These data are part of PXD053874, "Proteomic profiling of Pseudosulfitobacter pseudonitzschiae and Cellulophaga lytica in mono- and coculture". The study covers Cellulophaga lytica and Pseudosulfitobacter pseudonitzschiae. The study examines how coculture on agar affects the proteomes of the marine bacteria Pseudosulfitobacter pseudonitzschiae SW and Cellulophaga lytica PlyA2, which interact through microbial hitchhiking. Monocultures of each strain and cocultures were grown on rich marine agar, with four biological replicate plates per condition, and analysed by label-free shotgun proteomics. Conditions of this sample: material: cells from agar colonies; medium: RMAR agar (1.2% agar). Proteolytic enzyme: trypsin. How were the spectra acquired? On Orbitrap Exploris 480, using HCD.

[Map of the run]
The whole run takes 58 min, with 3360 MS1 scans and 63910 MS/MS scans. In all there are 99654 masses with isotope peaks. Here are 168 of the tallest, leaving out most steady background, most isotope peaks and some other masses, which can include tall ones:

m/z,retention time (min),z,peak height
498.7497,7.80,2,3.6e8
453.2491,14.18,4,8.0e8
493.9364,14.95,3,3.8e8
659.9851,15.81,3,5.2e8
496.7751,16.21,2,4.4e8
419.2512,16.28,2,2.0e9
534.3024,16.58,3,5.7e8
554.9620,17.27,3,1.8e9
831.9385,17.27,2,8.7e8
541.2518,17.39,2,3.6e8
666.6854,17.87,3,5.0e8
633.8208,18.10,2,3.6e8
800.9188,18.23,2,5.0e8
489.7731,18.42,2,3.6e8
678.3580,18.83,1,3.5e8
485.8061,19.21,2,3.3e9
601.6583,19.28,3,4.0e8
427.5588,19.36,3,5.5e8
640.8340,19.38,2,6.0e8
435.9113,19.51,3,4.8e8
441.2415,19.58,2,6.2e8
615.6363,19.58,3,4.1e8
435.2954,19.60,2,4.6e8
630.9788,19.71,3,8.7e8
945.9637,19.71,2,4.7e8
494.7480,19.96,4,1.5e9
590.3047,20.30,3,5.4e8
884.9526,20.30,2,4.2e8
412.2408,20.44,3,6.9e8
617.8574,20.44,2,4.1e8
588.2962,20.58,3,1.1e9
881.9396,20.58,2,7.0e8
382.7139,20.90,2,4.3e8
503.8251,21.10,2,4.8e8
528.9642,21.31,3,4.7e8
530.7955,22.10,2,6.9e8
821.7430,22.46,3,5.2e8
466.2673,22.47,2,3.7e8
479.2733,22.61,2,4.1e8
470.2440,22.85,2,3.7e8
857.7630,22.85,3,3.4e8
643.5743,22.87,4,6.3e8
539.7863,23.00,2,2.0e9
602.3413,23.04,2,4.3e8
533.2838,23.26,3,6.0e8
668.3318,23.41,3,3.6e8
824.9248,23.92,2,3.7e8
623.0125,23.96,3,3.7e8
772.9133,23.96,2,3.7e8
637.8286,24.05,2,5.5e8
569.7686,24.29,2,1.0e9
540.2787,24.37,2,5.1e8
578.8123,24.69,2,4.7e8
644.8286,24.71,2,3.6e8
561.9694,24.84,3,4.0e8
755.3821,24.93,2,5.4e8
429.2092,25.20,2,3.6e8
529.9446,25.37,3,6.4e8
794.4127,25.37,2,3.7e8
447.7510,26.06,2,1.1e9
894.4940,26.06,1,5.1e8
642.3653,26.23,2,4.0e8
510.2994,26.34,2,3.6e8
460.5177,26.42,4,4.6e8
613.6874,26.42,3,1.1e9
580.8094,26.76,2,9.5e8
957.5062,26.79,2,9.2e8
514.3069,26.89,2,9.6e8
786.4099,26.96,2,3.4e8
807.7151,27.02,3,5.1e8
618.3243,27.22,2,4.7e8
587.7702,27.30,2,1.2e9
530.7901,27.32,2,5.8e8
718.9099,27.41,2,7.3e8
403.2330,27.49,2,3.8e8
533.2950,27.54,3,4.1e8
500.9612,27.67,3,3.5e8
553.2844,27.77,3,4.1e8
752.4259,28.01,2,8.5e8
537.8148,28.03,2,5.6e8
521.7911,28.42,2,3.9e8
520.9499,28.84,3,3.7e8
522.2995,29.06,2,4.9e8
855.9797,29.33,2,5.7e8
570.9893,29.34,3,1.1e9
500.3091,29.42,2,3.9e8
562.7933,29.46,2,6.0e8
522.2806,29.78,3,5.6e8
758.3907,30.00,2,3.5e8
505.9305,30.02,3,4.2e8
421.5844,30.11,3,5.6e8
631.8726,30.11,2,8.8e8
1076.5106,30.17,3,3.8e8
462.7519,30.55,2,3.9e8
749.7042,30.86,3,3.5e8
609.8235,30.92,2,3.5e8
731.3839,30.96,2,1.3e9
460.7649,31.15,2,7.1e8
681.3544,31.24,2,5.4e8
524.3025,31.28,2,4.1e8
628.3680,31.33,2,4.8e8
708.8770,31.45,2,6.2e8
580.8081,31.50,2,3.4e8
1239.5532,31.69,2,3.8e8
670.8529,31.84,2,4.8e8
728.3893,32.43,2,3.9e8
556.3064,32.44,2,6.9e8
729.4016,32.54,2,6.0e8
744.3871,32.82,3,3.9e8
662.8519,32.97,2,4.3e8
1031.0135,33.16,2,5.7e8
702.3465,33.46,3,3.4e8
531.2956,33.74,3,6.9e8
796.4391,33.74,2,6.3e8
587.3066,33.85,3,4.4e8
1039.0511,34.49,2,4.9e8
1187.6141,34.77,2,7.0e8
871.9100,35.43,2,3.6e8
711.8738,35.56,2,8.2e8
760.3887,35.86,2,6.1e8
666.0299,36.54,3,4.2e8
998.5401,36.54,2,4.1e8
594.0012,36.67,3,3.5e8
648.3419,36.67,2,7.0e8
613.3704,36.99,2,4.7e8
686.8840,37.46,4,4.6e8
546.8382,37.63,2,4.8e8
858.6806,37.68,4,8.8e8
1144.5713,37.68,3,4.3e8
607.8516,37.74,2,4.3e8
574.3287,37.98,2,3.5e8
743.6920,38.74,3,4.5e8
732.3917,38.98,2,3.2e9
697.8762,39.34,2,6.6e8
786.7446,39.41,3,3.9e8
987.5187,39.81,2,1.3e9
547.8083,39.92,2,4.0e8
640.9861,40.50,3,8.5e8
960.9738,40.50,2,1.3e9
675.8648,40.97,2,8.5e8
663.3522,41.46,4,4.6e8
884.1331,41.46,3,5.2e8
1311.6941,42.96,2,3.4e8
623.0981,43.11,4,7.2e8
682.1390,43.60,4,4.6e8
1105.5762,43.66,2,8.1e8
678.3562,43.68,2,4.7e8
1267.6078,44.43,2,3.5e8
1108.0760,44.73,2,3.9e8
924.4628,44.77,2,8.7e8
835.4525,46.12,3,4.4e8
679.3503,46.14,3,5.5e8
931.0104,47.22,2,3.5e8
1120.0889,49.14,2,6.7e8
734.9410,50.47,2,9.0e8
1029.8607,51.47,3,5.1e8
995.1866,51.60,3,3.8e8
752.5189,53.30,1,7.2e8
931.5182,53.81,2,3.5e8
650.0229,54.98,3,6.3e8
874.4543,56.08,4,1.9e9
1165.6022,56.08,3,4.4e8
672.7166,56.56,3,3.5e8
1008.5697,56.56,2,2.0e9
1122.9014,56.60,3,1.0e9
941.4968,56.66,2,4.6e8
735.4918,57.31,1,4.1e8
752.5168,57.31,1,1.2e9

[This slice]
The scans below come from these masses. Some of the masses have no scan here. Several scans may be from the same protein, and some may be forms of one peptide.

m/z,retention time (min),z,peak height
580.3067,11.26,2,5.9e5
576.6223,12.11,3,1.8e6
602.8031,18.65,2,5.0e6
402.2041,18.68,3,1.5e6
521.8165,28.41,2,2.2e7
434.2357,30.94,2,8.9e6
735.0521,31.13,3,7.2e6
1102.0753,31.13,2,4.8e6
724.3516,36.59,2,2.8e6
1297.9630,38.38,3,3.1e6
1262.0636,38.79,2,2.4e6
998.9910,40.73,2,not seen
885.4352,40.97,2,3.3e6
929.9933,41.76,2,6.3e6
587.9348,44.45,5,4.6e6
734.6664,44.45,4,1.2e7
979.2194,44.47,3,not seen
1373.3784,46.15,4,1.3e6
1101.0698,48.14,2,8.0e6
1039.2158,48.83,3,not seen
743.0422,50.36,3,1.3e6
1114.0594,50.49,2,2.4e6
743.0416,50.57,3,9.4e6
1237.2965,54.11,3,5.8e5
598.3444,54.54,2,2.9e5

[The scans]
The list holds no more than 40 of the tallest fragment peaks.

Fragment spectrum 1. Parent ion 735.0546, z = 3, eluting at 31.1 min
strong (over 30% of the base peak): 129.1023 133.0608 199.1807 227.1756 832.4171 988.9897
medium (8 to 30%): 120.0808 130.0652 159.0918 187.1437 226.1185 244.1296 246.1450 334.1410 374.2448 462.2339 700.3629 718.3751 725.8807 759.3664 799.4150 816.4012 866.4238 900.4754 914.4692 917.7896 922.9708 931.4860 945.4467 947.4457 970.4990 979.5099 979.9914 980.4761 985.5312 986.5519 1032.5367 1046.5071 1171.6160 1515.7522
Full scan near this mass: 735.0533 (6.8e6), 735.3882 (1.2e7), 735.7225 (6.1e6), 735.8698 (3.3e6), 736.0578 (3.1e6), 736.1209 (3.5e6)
Suggested sequence: ILFADKPEAWTVNKNETLN
Match probability: 99%
Source protein: Antibiotic biosynthesis monooxygenase (Celly_3199, F0REK1)
Peaks accounted for: [(133.0608, "y_1"), (246.1450, "y_2"), (718.3751, "y_6"), (832.4171, "y_7"), (931.4860, "y_8"), (1032.5367, "y_9"), (1515.7522, "y_13"), (988.9897, "y_17++"), (227.1756, "b_2"), (374.2448, "b_3"), (985.5312, "b_9"), (1171.6160, "b_10"), (979.5099, "b_17++"), (700.3629, "y_6-H2O"), (979.9914, "y_17-H2O++"), (980.4761, "y_17-NH3++"), (970.4990, "b_17-H2O++"), (199.1807, "a_2"), (244.1296, "int(DK)"), (334.1410, "int(FAD)"), (462.2339, "int(FADK)"), (120.0808, "immonium F"), (159.0918, "immonium W")]

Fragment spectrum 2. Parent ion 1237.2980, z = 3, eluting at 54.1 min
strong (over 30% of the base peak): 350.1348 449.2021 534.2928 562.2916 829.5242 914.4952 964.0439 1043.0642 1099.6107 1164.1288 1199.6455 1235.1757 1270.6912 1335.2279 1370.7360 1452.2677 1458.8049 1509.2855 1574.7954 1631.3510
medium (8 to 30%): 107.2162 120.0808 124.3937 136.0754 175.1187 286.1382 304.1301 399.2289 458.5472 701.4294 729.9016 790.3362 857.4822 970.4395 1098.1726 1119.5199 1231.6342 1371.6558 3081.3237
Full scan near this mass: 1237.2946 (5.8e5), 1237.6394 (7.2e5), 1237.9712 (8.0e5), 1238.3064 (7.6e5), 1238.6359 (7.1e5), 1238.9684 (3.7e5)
Suggested sequence: YGEVLMNYAEAAAEIGTVGGAAITQADVDKSINVLR
Match probability: 99%
Source protein: RagB/SusD domain-containing protein (Celly_0748, F0RBW4)
Peaks accounted for: [(175.1187, "y_1"), (701.4294, "y_6"), (829.5242, "y_7"), (1458.8049, "y_13"), (729.9016, "y_13++"), (857.4822, "y_16++"), (914.4952, "y_18++"), (964.0439, "y_19++"), (1043.0642, "y_21++"), (1099.6107, "y_22++"), (1164.1288, "y_23++"), (1199.6455, "y_24++"), (1235.1757, "y_25++"), (1270.6912, "y_26++"), (1335.2279, "y_27++"), (1370.7360, "y_28++"), (1452.2677, "y_29++"), (1509.2855, "y_30++"), (1574.7954, "y_31++"), (1631.3510, "y_32++"), (350.1348, "b_3"), (449.2021, "b_4"), (562.2916, "b_5"), (970.4395, "b_8"), (790.3362, "b_7-NH3"), (534.2928, "a_5"), (1231.6342, "p-NH3+++"), (286.1382, "int(GEV)"), (136.0754, "immonium Y")]

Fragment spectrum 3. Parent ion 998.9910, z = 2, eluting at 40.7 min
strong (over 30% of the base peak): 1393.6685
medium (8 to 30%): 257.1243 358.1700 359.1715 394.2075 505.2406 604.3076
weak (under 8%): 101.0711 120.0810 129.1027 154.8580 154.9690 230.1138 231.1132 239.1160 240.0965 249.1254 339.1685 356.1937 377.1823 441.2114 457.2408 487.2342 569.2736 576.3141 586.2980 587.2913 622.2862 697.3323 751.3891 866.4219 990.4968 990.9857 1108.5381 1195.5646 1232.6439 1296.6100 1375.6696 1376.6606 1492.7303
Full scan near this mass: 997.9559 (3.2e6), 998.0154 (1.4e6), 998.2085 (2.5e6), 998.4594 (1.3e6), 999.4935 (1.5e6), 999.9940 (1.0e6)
Suggested sequence: FTQQVPTSGGGWGFSWVR
Match probability: 90%
Source protein: RagB/SusD domain-containing protein (Celly_0748, F0RBW4)
Peaks accounted for: [(751.3891, "y_6"), (1108.5381, "y_10"), (1195.5646, "y_11"), (1296.6100, "y_12"), (1393.6685, "y_13"), (697.3323, "y_13++"), (1492.7303, "y_14"), (249.1254, "b_2"), (377.1823, "b_3"), (505.2406, "b_4"), (604.3076, "b_5"), (1375.6696, "y_13-H2O"), (866.4219, "y_16-NH3++"), (231.1132, "b_2-H2O"), (359.1715, "b_3-H2O"), (487.2342, "b_4-H2O"), (586.2980, "b_5-H2O"), (587.2913, "b_5-NH3"), (576.3141, "a_5"), (230.1138, "int(TQ)"), (257.1243, "int(QQ)"), (356.1937, "int(QQV)"), (358.1700, "int(TQQ)"), (457.2408, "int(TQQV)"), (101.0711, "immonium Q"), (120.0810, "immonium F")]

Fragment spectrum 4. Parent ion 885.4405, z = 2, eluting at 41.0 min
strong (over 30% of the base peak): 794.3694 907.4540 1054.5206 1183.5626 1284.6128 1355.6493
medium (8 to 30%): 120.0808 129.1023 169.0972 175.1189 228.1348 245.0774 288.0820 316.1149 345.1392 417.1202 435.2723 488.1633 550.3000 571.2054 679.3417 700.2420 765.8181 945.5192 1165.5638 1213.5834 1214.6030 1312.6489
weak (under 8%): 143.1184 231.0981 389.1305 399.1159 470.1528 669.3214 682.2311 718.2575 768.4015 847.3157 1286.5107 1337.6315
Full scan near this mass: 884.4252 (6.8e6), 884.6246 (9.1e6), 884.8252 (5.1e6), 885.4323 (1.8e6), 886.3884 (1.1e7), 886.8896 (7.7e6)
Suggested sequence: TENIVSFENIFNQSK
Match probability: 90%
Source protein: Antibiotic biosynthesis monooxygenase (Celly_3199, F0REK1)
Peaks accounted for: [(1213.5834, "y_10"), (1312.6489, "y_11"), (231.0981, "b_2"), (345.1392, "b_3"), (129.1023, "y_1-H2O"), (120.0808, "immonium F")]
Apparently also in the isolation window: GDDEATEFIDEDFLR, 2+, precursor 886.39. Ions: y_1 175.1189, b_3 288.0820, y_3 435.2723, b_5 488.1633, y_4 550.3000, y_5 679.3417, b_7 718.2575, y_6 794.3694, y_7 907.4540, y_8 1054.5206, y_9 1183.5626, y_10 1284.6128, y_11 1355.6493

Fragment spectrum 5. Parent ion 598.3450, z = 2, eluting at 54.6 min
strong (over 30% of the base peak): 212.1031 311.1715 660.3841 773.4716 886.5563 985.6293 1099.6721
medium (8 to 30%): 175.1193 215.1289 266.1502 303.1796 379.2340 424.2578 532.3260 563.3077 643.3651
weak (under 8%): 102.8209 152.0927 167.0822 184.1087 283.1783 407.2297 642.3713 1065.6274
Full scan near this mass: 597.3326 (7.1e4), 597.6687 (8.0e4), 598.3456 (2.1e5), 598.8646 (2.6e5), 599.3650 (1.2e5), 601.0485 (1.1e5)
Suggested sequence: not identified

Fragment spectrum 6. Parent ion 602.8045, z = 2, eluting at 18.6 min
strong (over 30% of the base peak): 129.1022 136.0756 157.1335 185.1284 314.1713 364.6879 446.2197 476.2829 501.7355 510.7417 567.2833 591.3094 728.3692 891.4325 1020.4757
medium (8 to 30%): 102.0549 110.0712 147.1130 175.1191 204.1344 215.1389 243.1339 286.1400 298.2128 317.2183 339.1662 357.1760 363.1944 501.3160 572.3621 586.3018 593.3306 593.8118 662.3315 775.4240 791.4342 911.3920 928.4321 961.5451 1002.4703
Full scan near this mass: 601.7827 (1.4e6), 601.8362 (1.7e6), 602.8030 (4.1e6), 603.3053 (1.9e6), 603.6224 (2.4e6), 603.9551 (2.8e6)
Suggested sequence: ALEYHDLTSR
Match probability: 99%
Source protein: RagB/SusD domain-containing protein (Celly_0748, F0RBW4)
Peaks accounted for: [(175.1191, "y_1"), (476.2829, "y_4"), (591.3094, "y_5"), (728.3692, "y_6"), (364.6879, "y_6++"), (891.4325, "y_7"), (446.2197, "y_7++"), (1020.4757, "y_8"), (510.7417, "y_8++"), (567.2833, "y_9++"), (185.1284, "b_2"), (314.1713, "b_3"), (1002.4703, "y_8-H2O"), (501.7355, "y_8-H2O++"), (157.1335, "a_2"), (215.1389, "int(LT)"), (243.1339, "int(LE)"), (102.0549, "immonium E"), (110.0712, "immonium H"), (136.0756, "immonium Y")]

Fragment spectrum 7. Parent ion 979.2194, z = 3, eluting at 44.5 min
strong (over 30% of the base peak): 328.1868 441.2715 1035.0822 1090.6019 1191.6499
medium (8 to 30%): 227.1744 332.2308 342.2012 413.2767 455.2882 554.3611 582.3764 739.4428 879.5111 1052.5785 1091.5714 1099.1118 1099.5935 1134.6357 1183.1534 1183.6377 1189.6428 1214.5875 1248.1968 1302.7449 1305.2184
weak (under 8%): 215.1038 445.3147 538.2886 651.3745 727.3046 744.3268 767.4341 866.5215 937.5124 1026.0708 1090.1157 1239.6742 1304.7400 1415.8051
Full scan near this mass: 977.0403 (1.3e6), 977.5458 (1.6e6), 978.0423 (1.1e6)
Suggested sequence: VDILLNAQPVDALSALIHADNAVHIGKK
Match probability: 99%
Source protein: Elongation factor 4 (lepA, F0RGU4)
Peaks accounted for: [(332.2308, "y_3"), (445.3147, "y_4"), (582.3764, "y_5"), (866.5215, "y_8"), (1052.5785, "y_10"), (1189.6428, "y_11"), (1302.7449, "y_12"), (1415.8051, "y_13"), (879.5111, "y_17++"), (1035.0822, "y_20++"), (1099.1118, "y_21++"), (1134.6357, "y_22++"), (1191.6499, "y_23++"), (1248.1968, "y_24++"), (1304.7400, "y_25++"), (215.1038, "b_2"), (328.1868, "b_3"), (441.2715, "b_4"), (554.3611, "b_5"), (739.4428, "b_7"), (1026.0708, "y_20-H2O++"), (1090.1157, "y_21-H2O++"), (1090.6019, "y_21-NH3++"), (1183.1534, "y_23-NH3++"), (1239.6742, "y_24-NH3++"), (651.3745, "b_6-NH3"), (413.2767, "a_4"), (227.1744, "int(IL)"), (342.2012, "int(DIL)"), (455.2882, "int(DILL)")]

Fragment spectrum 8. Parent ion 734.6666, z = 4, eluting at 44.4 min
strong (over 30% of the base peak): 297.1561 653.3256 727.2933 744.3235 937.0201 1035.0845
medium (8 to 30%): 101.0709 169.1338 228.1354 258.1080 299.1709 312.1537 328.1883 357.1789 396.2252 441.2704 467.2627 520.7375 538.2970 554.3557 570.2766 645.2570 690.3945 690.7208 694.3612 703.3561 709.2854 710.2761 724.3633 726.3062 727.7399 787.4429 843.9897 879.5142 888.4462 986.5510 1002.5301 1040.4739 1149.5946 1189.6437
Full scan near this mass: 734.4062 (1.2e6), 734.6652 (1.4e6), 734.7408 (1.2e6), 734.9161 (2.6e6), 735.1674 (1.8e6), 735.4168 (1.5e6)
The same neutral mass as scan 7, at another charge and at about the same time. Recurring here: that scan's b_3, b_4, b_5, y_11, y_17++ and y_20++.
Suggested sequence: VDILLNAQPVDALSALIHADNAVHIGKK
Match probability: 90%
Source protein: Elongation factor 4 (lepA, F0RGU4)
Peaks accounted for: [(1189.6437, "y_11"), (787.4429, "y_15++"), (843.9897, "y_16++"), (879.5142, "y_17++"), (937.0201, "y_18++"), (986.5510, "y_19++"), (1035.0845, "y_20++"), (690.3945, "y_20+++"), (328.1883, "b_3"), (441.2704, "b_4"), (554.3557, "b_5"), (297.1561, "int(AQP)"), (299.1709, "int(LNA)"), (312.1537, "int(PVD)"), (396.2252, "int(AQPV)"), (101.0709, "immonium Q")]

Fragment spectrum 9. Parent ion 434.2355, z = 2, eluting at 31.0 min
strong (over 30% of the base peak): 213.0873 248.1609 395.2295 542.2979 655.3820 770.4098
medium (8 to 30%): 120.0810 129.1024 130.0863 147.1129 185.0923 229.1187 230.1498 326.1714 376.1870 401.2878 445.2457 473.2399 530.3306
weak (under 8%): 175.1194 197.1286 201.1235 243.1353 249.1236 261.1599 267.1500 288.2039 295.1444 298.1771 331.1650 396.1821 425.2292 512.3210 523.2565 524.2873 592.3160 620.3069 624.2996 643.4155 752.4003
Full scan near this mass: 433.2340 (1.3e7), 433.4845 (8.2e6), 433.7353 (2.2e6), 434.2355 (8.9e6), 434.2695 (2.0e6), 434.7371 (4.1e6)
Suggested sequence: FLDPFTK
Match probability: 98%
Source protein: site-specific DNA-methyltransferase (adenine-specific) (SUH3_13015, A0A073ITV1, Pseudosulfitobacter pseudonitzschiae)
Peaks accounted for: [(147.1129, "y_1"), (248.1609, "y_2"), (395.2295, "y_3"), (261.1599, "b_2"), (376.1870, "b_3"), (473.2399, "b_4"), (620.3069, "b_5"), (129.1024, "y_1-H2O"), (130.0863, "y_1-NH3"), (230.1498, "y_2-H2O"), (445.2457, "a_4"), (592.3160, "a_5"), (425.2292, "p-H2O++"), (326.1714, "int(LDP)"), (120.0810, "immonium F")]

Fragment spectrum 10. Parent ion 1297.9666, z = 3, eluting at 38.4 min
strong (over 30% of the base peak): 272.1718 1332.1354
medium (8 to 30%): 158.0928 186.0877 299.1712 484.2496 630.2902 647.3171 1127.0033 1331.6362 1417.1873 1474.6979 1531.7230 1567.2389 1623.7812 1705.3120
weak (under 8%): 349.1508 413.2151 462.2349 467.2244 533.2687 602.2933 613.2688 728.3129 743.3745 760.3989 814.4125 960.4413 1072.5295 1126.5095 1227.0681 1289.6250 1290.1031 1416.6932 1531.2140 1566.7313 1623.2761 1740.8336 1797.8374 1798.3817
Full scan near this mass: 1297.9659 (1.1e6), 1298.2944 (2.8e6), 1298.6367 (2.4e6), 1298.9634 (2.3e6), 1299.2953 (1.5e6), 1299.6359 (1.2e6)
Suggested sequence: NAINAYLANDGLPITVSSEYQGDQGIDNVMANRDPR
Match probability: 90%
Source protein: RagB/SusD domain-containing protein (Celly_0748, F0RBW4)
Peaks accounted for: [(272.1718, "y_2"), (1072.5295, "y_9"), (743.3745, "y_13++"), (1126.5095, "y_20++"), (1331.6362, "y_24++"), (1416.6932, "y_26++"), (1531.2140, "y_28++"), (1566.7313, "y_29++"), (1623.2761, "y_30++"), (186.0877, "b_2"), (299.1712, "b_3"), (413.2151, "b_4"), (484.2496, "b_5"), (647.3171, "b_6"), (760.3989, "b_7"), (467.2244, "b_5-NH3"), (630.2902, "b_6-NH3"), (814.4125, "b_8-NH3"), (158.0928, "a_2"), (349.1508, "int(NAY)"), (462.2349, "int(INAY)"), (1127.0033, "y_20++ isotope"), (1332.1354, "y_24++ isotope"), (1531.7230, "y_28++ isotope"), (1623.7812, "y_30++ isotope")]

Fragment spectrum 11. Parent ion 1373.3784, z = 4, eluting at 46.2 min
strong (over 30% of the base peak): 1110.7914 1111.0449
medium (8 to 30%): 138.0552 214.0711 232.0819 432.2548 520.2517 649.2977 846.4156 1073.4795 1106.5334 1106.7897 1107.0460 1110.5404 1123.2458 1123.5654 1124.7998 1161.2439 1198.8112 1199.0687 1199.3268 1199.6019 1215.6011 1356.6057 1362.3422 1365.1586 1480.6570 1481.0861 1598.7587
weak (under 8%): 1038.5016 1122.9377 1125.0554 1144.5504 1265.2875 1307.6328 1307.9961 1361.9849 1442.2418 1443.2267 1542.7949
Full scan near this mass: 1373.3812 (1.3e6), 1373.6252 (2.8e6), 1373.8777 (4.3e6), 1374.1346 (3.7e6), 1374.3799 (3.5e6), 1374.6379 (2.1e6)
Suggested sequence: no peptide assigned

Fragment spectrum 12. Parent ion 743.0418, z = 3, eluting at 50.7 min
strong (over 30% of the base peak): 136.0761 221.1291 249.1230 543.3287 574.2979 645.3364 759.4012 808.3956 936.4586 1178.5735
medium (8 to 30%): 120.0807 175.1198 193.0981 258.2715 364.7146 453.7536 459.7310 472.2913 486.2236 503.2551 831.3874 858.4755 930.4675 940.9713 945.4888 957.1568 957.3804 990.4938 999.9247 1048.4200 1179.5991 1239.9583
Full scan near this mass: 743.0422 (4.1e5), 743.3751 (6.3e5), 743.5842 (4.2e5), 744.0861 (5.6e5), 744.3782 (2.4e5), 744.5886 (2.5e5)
Suggested sequence: TFVMDKVLEDLQYAADNVR
Match probability: 90%
Source protein: RagB/SusD domain-containing protein (Celly_0748, F0RBW4)
Peaks accounted for: [(175.1198, "y_1"), (503.2551, "y_4"), (574.2979, "y_5"), (645.3364, "y_6"), (808.3956, "y_7"), (936.4586, "y_8"), (249.1230, "b_2"), (1178.5735, "b_10"), (486.2236, "y_4-NH3"), (459.7310, "y_8-H2O++"), (221.1291, "a_2"), (120.0807, "immonium F"), (136.0761, "immonium Y")]

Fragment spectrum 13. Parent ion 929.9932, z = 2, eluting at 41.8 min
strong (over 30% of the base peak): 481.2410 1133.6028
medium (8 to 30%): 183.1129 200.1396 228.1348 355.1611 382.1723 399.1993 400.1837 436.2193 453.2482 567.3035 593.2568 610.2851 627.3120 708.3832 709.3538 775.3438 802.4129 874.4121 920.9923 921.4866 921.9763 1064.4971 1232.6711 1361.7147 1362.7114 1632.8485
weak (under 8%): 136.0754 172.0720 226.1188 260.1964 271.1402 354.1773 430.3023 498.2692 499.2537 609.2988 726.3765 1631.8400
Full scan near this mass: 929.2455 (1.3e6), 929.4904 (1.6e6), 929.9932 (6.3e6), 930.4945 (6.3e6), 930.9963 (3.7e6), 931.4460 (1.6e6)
Suggested sequence: QVGNVEVPQEAFMAVLK
Match probability: 90%
Source protein: Elongation factor 4 (lepA, F0RGU4)
Peaks accounted for: [(260.1964, "y_2"), (430.3023, "y_4"), (1133.6028, "y_10"), (567.3035, "y_10++"), (1232.6711, "y_11"), (1361.7147, "y_12"), (1631.8400, "y_15"), (228.1348, "b_2"), (399.1993, "b_4"), (498.2692, "b_5"), (627.3120, "b_6"), (726.3765, "b_7"), (382.1723, "b_4-NH3"), (481.2410, "b_5-NH3"), (609.2988, "b_6-H2O"), (610.2851, "b_6-NH3"), (709.3538, "b_7-NH3"), (200.1396, "a_2"), (920.9923, "p-H2O++"), (921.4866, "p-NH3++"), (172.0720, "int(GN)"), (226.1188, "int(PQ)"), (271.1402, "int(VGN)"), (355.1611, "int(PQE)"), (400.1837, "int(GNVE)"), (1362.7114, "y_12 isotope"), (1632.8485, "y_15 isotope")]

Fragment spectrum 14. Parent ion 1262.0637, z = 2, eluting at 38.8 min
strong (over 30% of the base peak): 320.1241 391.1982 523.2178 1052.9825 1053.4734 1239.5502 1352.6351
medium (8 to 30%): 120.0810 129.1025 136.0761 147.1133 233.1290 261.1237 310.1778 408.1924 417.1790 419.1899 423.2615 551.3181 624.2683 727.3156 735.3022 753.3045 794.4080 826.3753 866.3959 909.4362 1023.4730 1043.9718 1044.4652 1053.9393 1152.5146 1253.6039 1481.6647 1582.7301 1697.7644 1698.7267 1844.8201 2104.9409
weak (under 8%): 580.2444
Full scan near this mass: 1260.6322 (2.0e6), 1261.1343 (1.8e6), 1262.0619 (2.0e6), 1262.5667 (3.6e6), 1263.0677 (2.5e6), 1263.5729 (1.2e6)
Suggested sequence: FGDVPYFDTELSENDNEQLYK
Match probability: 99%
Source protein: RagB/SusD domain-containing protein (Celly_0748, F0RBW4)
Peaks accounted for: [(147.1133, "y_1"), (310.1778, "y_2"), (423.2615, "y_3"), (551.3181, "y_4"), (794.4080, "y_6"), (909.4362, "y_7"), (1023.4730, "y_8"), (1152.5146, "y_9"), (1239.5502, "y_10"), (1352.6351, "y_11"), (1481.6647, "y_12"), (1582.7301, "y_13"), (1697.7644, "y_14"), (1844.8201, "y_15"), (2104.9409, "y_17"), (1052.9825, "y_17++"), (320.1241, "b_3"), (419.1899, "b_4"), (826.3753, "b_7"), (129.1025, "y_1-H2O"), (1043.9718, "y_17-H2O++"), (1044.4652, "y_17-NH3++"), (391.1982, "a_4"), (233.1290, "int(PY-CO)"), (261.1237, "int(PY)"), (408.1924, "int(PYF)"), (523.2178, "int(PYFD)"), (624.2683, "int(PYFDT)"), (120.0810, "immonium F"), (136.0761, "immonium Y")]

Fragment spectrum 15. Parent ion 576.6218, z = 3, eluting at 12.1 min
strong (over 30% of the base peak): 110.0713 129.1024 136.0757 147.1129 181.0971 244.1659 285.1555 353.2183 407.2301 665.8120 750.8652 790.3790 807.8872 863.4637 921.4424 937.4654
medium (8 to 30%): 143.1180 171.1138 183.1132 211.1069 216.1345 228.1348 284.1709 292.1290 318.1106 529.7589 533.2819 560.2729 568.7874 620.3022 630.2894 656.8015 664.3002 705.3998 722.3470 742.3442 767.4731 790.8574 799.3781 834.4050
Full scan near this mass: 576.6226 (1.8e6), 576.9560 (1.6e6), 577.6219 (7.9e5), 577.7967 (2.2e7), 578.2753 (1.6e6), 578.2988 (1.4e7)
Suggested sequence: LNGIASNHSSSGFATHK
Match probability: 99%
Source protein: RagB/SusD domain-containing protein (Celly_0748, F0RBW4)
Peaks accounted for: [(147.1129, "y_1"), (284.1709, "y_2"), (834.4050, "y_8"), (921.4424, "y_9"), (529.7589, "y_10++"), (630.2894, "y_12++"), (665.8120, "y_13++"), (722.3470, "y_14++"), (750.8652, "y_15++"), (807.8872, "y_16++"), (228.1348, "b_2"), (285.1555, "b_3"), (129.1024, "y_1-H2O"), (656.8015, "y_13-H2O++"), (742.3442, "y_15-NH3++"), (799.3781, "y_16-NH3++"), (211.1069, "b_2-NH3"), (790.3790, "b_8-NH3"), (143.1180, "int(GI-CO)"), (171.1138, "int(GI)"), (292.1290, "int(SGF)"), (110.0713, "immonium H")]

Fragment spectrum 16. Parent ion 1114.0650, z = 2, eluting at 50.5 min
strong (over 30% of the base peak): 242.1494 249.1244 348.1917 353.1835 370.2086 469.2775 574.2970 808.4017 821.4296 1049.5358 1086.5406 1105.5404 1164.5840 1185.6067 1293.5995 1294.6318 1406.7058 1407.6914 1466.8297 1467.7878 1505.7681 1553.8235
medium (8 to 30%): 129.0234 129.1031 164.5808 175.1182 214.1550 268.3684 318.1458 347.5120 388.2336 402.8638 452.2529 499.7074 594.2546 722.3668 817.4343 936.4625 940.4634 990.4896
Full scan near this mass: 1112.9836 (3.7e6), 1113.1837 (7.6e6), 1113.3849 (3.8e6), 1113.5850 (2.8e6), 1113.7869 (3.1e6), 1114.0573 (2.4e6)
Same neutral mass as scan 12, at another charge and at about the same time. Recurring here: scan 12's b_2, y_1, y_5, y_7 and y_8.
Suggested sequence: TFVMDKVLEDLQYAADNVR
Match probability: 99%
Source protein: RagB/SusD domain-containing protein (Celly_0748, F0RBW4)
Peaks accounted for: [(175.1182, "y_1"), (388.2336, "y_3"), (574.2970, "y_5"), (808.4017, "y_7"), (936.4625, "y_8"), (1049.5358, "y_9"), (1164.5840, "y_10"), (1293.5995, "y_11"), (1406.7058, "y_12"), (1505.7681, "y_13"), (817.4343, "y_14++"), (940.4634, "y_16++"), (249.1244, "b_2"), (348.1917, "b_3"), (594.2546, "b_5"), (722.3668, "b_6"), (821.4296, "b_7"), (1105.5404, "p-NH3++"), (214.1550, "int(LQ-CO)"), (242.1494, "int(LQ)")]

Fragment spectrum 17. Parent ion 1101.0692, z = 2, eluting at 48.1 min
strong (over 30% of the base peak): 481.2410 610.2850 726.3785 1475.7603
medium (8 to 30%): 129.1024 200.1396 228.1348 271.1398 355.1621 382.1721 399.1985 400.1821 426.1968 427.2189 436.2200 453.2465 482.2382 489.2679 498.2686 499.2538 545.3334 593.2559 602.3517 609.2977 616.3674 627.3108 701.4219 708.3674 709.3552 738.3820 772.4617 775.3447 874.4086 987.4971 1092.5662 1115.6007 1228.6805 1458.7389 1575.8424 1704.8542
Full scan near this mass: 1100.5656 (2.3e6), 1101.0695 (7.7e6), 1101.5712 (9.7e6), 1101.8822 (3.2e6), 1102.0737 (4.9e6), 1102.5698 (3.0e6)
Against scan 13, this peptide measures about 342.15 Da heavier. Recurring here: that scan's b_2, b_4, b_5, b_6 and b_7. Shifted by that mass, divided by the ion's charge: scan 13's y_2 to 602.3517 (y_5 here), y_4 to 772.4617 (y_7 here), y_10 to 1475.7603 (y_13 here), y_10++ to 738.3820 (y_13++ here).
Suggested sequence: QVGNVEVPQEAFMAVLKLND
Match probability: 90%
Source protein: Elongation factor 4 (lepA, F0RGU4)
Peaks accounted for: [(489.2679, "y_4"), (602.3517, "y_5"), (701.4219, "y_6"), (772.4617, "y_7"), (1475.7603, "y_13"), (738.3820, "y_13++"), (987.4971, "y_18++"), (228.1348, "b_2"), (399.1985, "b_4"), (498.2686, "b_5"), (627.3108, "b_6"), (726.3785, "b_7"), (1458.7389, "y_13-NH3"), (382.1721, "b_4-NH3"), (481.2410, "b_5-NH3"), (609.2977, "b_6-H2O"), (610.2850, "b_6-NH3"), (708.3674, "b_7-H2O"), (709.3552, "b_7-NH3"), (200.1396, "a_2"), (1092.5662, "p-NH3++"), (271.1398, "int(VGN)"), (355.1621, "int(PQE)"), (400.1821, "int(GNVE)"), (426.1968, "int(PQEA)")]

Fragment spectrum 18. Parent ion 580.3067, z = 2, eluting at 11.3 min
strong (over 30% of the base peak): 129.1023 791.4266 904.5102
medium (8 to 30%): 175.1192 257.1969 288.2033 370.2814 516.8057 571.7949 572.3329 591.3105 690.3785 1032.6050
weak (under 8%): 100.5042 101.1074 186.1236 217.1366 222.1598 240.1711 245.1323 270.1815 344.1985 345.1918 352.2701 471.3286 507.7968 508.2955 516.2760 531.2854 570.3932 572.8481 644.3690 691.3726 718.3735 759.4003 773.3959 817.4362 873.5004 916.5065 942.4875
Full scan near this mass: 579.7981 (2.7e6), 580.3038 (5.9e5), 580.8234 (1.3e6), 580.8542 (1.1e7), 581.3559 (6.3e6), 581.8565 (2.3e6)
Suggested sequence: unassigned
Several fragments fit a peptide of similar m/z: KKLTVSSELR, 2+, precursor 580.85. Ions: y_1 175.1192, b_2 257.1969, y_2 288.2033, b_3 370.2814, b_4 471.3286, b_5 570.3932, y_5 591.3105, y_6 690.3785, y_7 791.4266, b_8 873.5004, y_8 904.5102, y_9 1032.6050

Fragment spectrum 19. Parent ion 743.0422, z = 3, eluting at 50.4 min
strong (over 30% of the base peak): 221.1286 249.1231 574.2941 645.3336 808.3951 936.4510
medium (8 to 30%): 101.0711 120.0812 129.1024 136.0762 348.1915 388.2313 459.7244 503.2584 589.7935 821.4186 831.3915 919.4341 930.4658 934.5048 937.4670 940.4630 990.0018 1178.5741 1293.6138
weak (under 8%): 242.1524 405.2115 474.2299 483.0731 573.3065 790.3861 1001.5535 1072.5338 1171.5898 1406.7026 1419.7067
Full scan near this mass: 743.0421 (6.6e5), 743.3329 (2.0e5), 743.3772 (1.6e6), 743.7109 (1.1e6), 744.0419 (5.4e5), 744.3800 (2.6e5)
The same precursor as scan 12 and at about the same time. Shared peaks include scan 12's b_2, b_10, y_4, y_5, y_6, y_7 and y_8.
Suggested sequence: TFVMDKVLEDLQYAADNVR
Match probability: 99%
Source protein: RagB/SusD domain-containing protein (Celly_0748, F0RBW4)
Peaks accounted for: [(388.2313, "y_3"), (503.2584, "y_4"), (574.2941, "y_5"), (645.3336, "y_6"), (808.3951, "y_7"), (936.4510, "y_8"), (1293.6138, "y_11"), (1406.7026, "y_12"), (940.4630, "y_16++"), (990.0018, "y_17++"), (249.1231, "b_2"), (348.1915, "b_3"), (821.4186, "b_7"), (934.5048, "b_8"), (1178.5741, "b_10"), (589.7935, "b_10++"), (1419.7067, "b_12"), (790.3861, "y_7-H2O"), (919.4341, "y_8-NH3"), (459.7244, "y_8-H2O++"), (221.1286, "a_2"), (405.2115, "int(LQY)"), (101.0711, "immonium Q"), (120.0812, "immonium F"), (136.0762, "immonium Y")]

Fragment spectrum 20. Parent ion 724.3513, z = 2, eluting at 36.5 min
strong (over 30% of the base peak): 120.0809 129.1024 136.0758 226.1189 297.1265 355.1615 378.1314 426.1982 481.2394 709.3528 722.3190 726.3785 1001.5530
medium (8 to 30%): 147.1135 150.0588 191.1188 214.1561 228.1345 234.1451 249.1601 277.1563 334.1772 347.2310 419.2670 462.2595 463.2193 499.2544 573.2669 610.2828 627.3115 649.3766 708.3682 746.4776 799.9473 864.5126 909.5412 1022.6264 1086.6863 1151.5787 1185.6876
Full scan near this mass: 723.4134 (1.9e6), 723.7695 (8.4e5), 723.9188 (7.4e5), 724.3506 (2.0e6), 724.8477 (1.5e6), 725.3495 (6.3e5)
Compared with scan 13, the neutral mass is about 411.28 Da lighter. Recurring here: scan 13's b_2, b_6 and b_7. Shifted by that mass: scan 13's y_10 to 722.3190 (y_6 here).
Suggested sequence: QVGNVEVPQEAFM
Match probability: 90%
Source protein: Elongation factor 4 (lepA, F0RGU4)
Peaks accounted for: [(150.0588, "y_1"), (297.1265, "y_2"), (722.3190, "y_6"), (228.1345, "b_2"), (627.3115, "b_6"), (726.3785, "b_7"), (1151.5787, "b_11"), (481.2394, "b_5-NH3"), (610.2828, "b_6-NH3"), (708.3682, "b_7-H2O"), (709.3528, "b_7-NH3"), (355.1615, "int(PQE)"), (426.1982, "int(PQEA)"), (573.2669, "int(PQEAF)"), (120.0809, "immonium F")]

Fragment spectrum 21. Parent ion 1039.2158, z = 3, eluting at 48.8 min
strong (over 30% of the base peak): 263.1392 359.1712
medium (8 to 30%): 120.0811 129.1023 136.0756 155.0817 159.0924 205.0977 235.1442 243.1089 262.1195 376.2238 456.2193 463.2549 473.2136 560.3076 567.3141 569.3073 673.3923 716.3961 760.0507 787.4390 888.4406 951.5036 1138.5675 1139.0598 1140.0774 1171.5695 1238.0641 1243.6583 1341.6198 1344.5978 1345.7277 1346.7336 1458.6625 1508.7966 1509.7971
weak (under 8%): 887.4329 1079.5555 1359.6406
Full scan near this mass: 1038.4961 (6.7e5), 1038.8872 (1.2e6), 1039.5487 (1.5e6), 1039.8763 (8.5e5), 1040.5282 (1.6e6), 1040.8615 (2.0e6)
Suggested sequence: VYLSPIPLDQITLYKNQGVELEQNPGW picked at isotope +1
Match probability: 85%
Could also be: something else (confidence 15%)
Source protein: RagB/SusD domain-containing protein (Celly_0748, F0RBW4)
Peaks accounted for: [(205.0977, "y_1"), (262.1195, "y_2"), (359.1712, "y_3"), (473.2136, "y_4"), (951.5036, "y_25+++"), (263.1392, "b_2"), (376.2238, "b_3"), (463.2549, "b_4"), (560.3076, "b_5"), (673.3923, "b_6"), (235.1442, "a_2"), (155.0817, "int(PG)"), (243.1089, "int(NQ)"), (567.3141, "int(PLDQI)"), (136.0756, "immonium Y"), (159.0924, "immonium W")]

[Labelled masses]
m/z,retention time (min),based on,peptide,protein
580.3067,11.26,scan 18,unknown,-
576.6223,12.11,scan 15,LNGIASNHSSSGFATHK,RagB/SusD domain-containing protein (F0RBW4)
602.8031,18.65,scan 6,ALEYHDLTSR,RagB/SusD domain-containing protein (F0RBW4)
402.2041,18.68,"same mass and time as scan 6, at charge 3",ALEYHDLTSR,RagB/SusD domain-containing protein (F0RBW4)
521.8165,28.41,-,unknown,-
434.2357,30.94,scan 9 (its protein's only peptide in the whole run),FLDPFTK,site-specific DNA-methyltransferase (adenine-specific) (A0A073ITV1) (rests on one peptide)
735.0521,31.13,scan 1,ILFADKPEAWTVNKNETLN,Antibiotic biosynthesis monooxygenase (F0REK1)
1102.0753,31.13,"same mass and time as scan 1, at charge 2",ILFADKPEAWTVNKNETLN,Antibiotic biosynthesis monooxygenase (F0REK1)
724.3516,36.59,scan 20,QVGNVEVPQEAFM,lepA
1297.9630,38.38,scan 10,NAINAYLANDGLPITVSSEYQGDQGIDNVMANRDPR,RagB/SusD domain-containing protein (F0RBW4)
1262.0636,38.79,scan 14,FGDVPYFDTELSENDNEQLYK,RagB/SusD domain-containing protein (F0RBW4)
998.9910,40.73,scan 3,FTQQVPTSGGGWGFSWVR,RagB/SusD domain-containing protein (F0RBW4)
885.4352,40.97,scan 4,TENIVSFENIFNQSK,Antibiotic biosynthesis monooxygenase (F0REK1)
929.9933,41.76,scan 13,QVGNVEVPQEAFMAVLK,lepA
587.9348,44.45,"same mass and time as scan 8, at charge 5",VDILLNAQPVDALSALIHADNAVHIGKK,lepA
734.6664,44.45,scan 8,VDILLNAQPVDALSALIHADNAVHIGKK,lepA
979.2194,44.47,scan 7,VDILLNAQPVDALSALIHADNAVHIGKK,lepA
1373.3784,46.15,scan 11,unknown,-
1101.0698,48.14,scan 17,QVGNVEVPQEAFMAVLKLND,lepA
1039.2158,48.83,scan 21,VYLSPIPLDQITLYKNQGVELEQNPGW picked at isotope +1,RagB/SusD domain-containing protein (F0RBW4)
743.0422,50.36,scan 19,TFVMDKVLEDLQYAADNVR,RagB/SusD domain-containing protein (F0RBW4)
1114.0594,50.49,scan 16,TFVMDKVLEDLQYAADNVR,RagB/SusD domain-containing protein (F0RBW4)
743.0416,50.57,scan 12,TFVMDKVLEDLQYAADNVR,RagB/SusD domain-containing protein (F0RBW4)
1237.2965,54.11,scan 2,YGEVLMNYAEAAAEIGTVGGAAITQADVDKSINVLR,RagB/SusD domain-containing protein (F0RBW4)
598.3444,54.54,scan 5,unknown,-

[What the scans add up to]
- Scans 1 and 4: 2 peptides of Antibiotic biosynthesis monooxygenase (Celly_3199, F0REK1). These scans cover residues 12-26 and 80-98 of its 98 residues.
- Scans 2, 3, 6, 10, 12, 14, 15, 16, 19 and 21: 8 peptides of RagB/SusD domain-containing protein (Celly_0748, F0RBW4). These scans cover residues 87-104, 135-165, 171-189, 299-334, 346-362, 388-423 and 544-570 of its 570 residues.
- Scans 7, 8, 13, 17 and 20: 4 peptides of Elongation factor 4 (lepA, F0RGU4). These scans cover residues 485-512 and 579-598 of its 598 residues.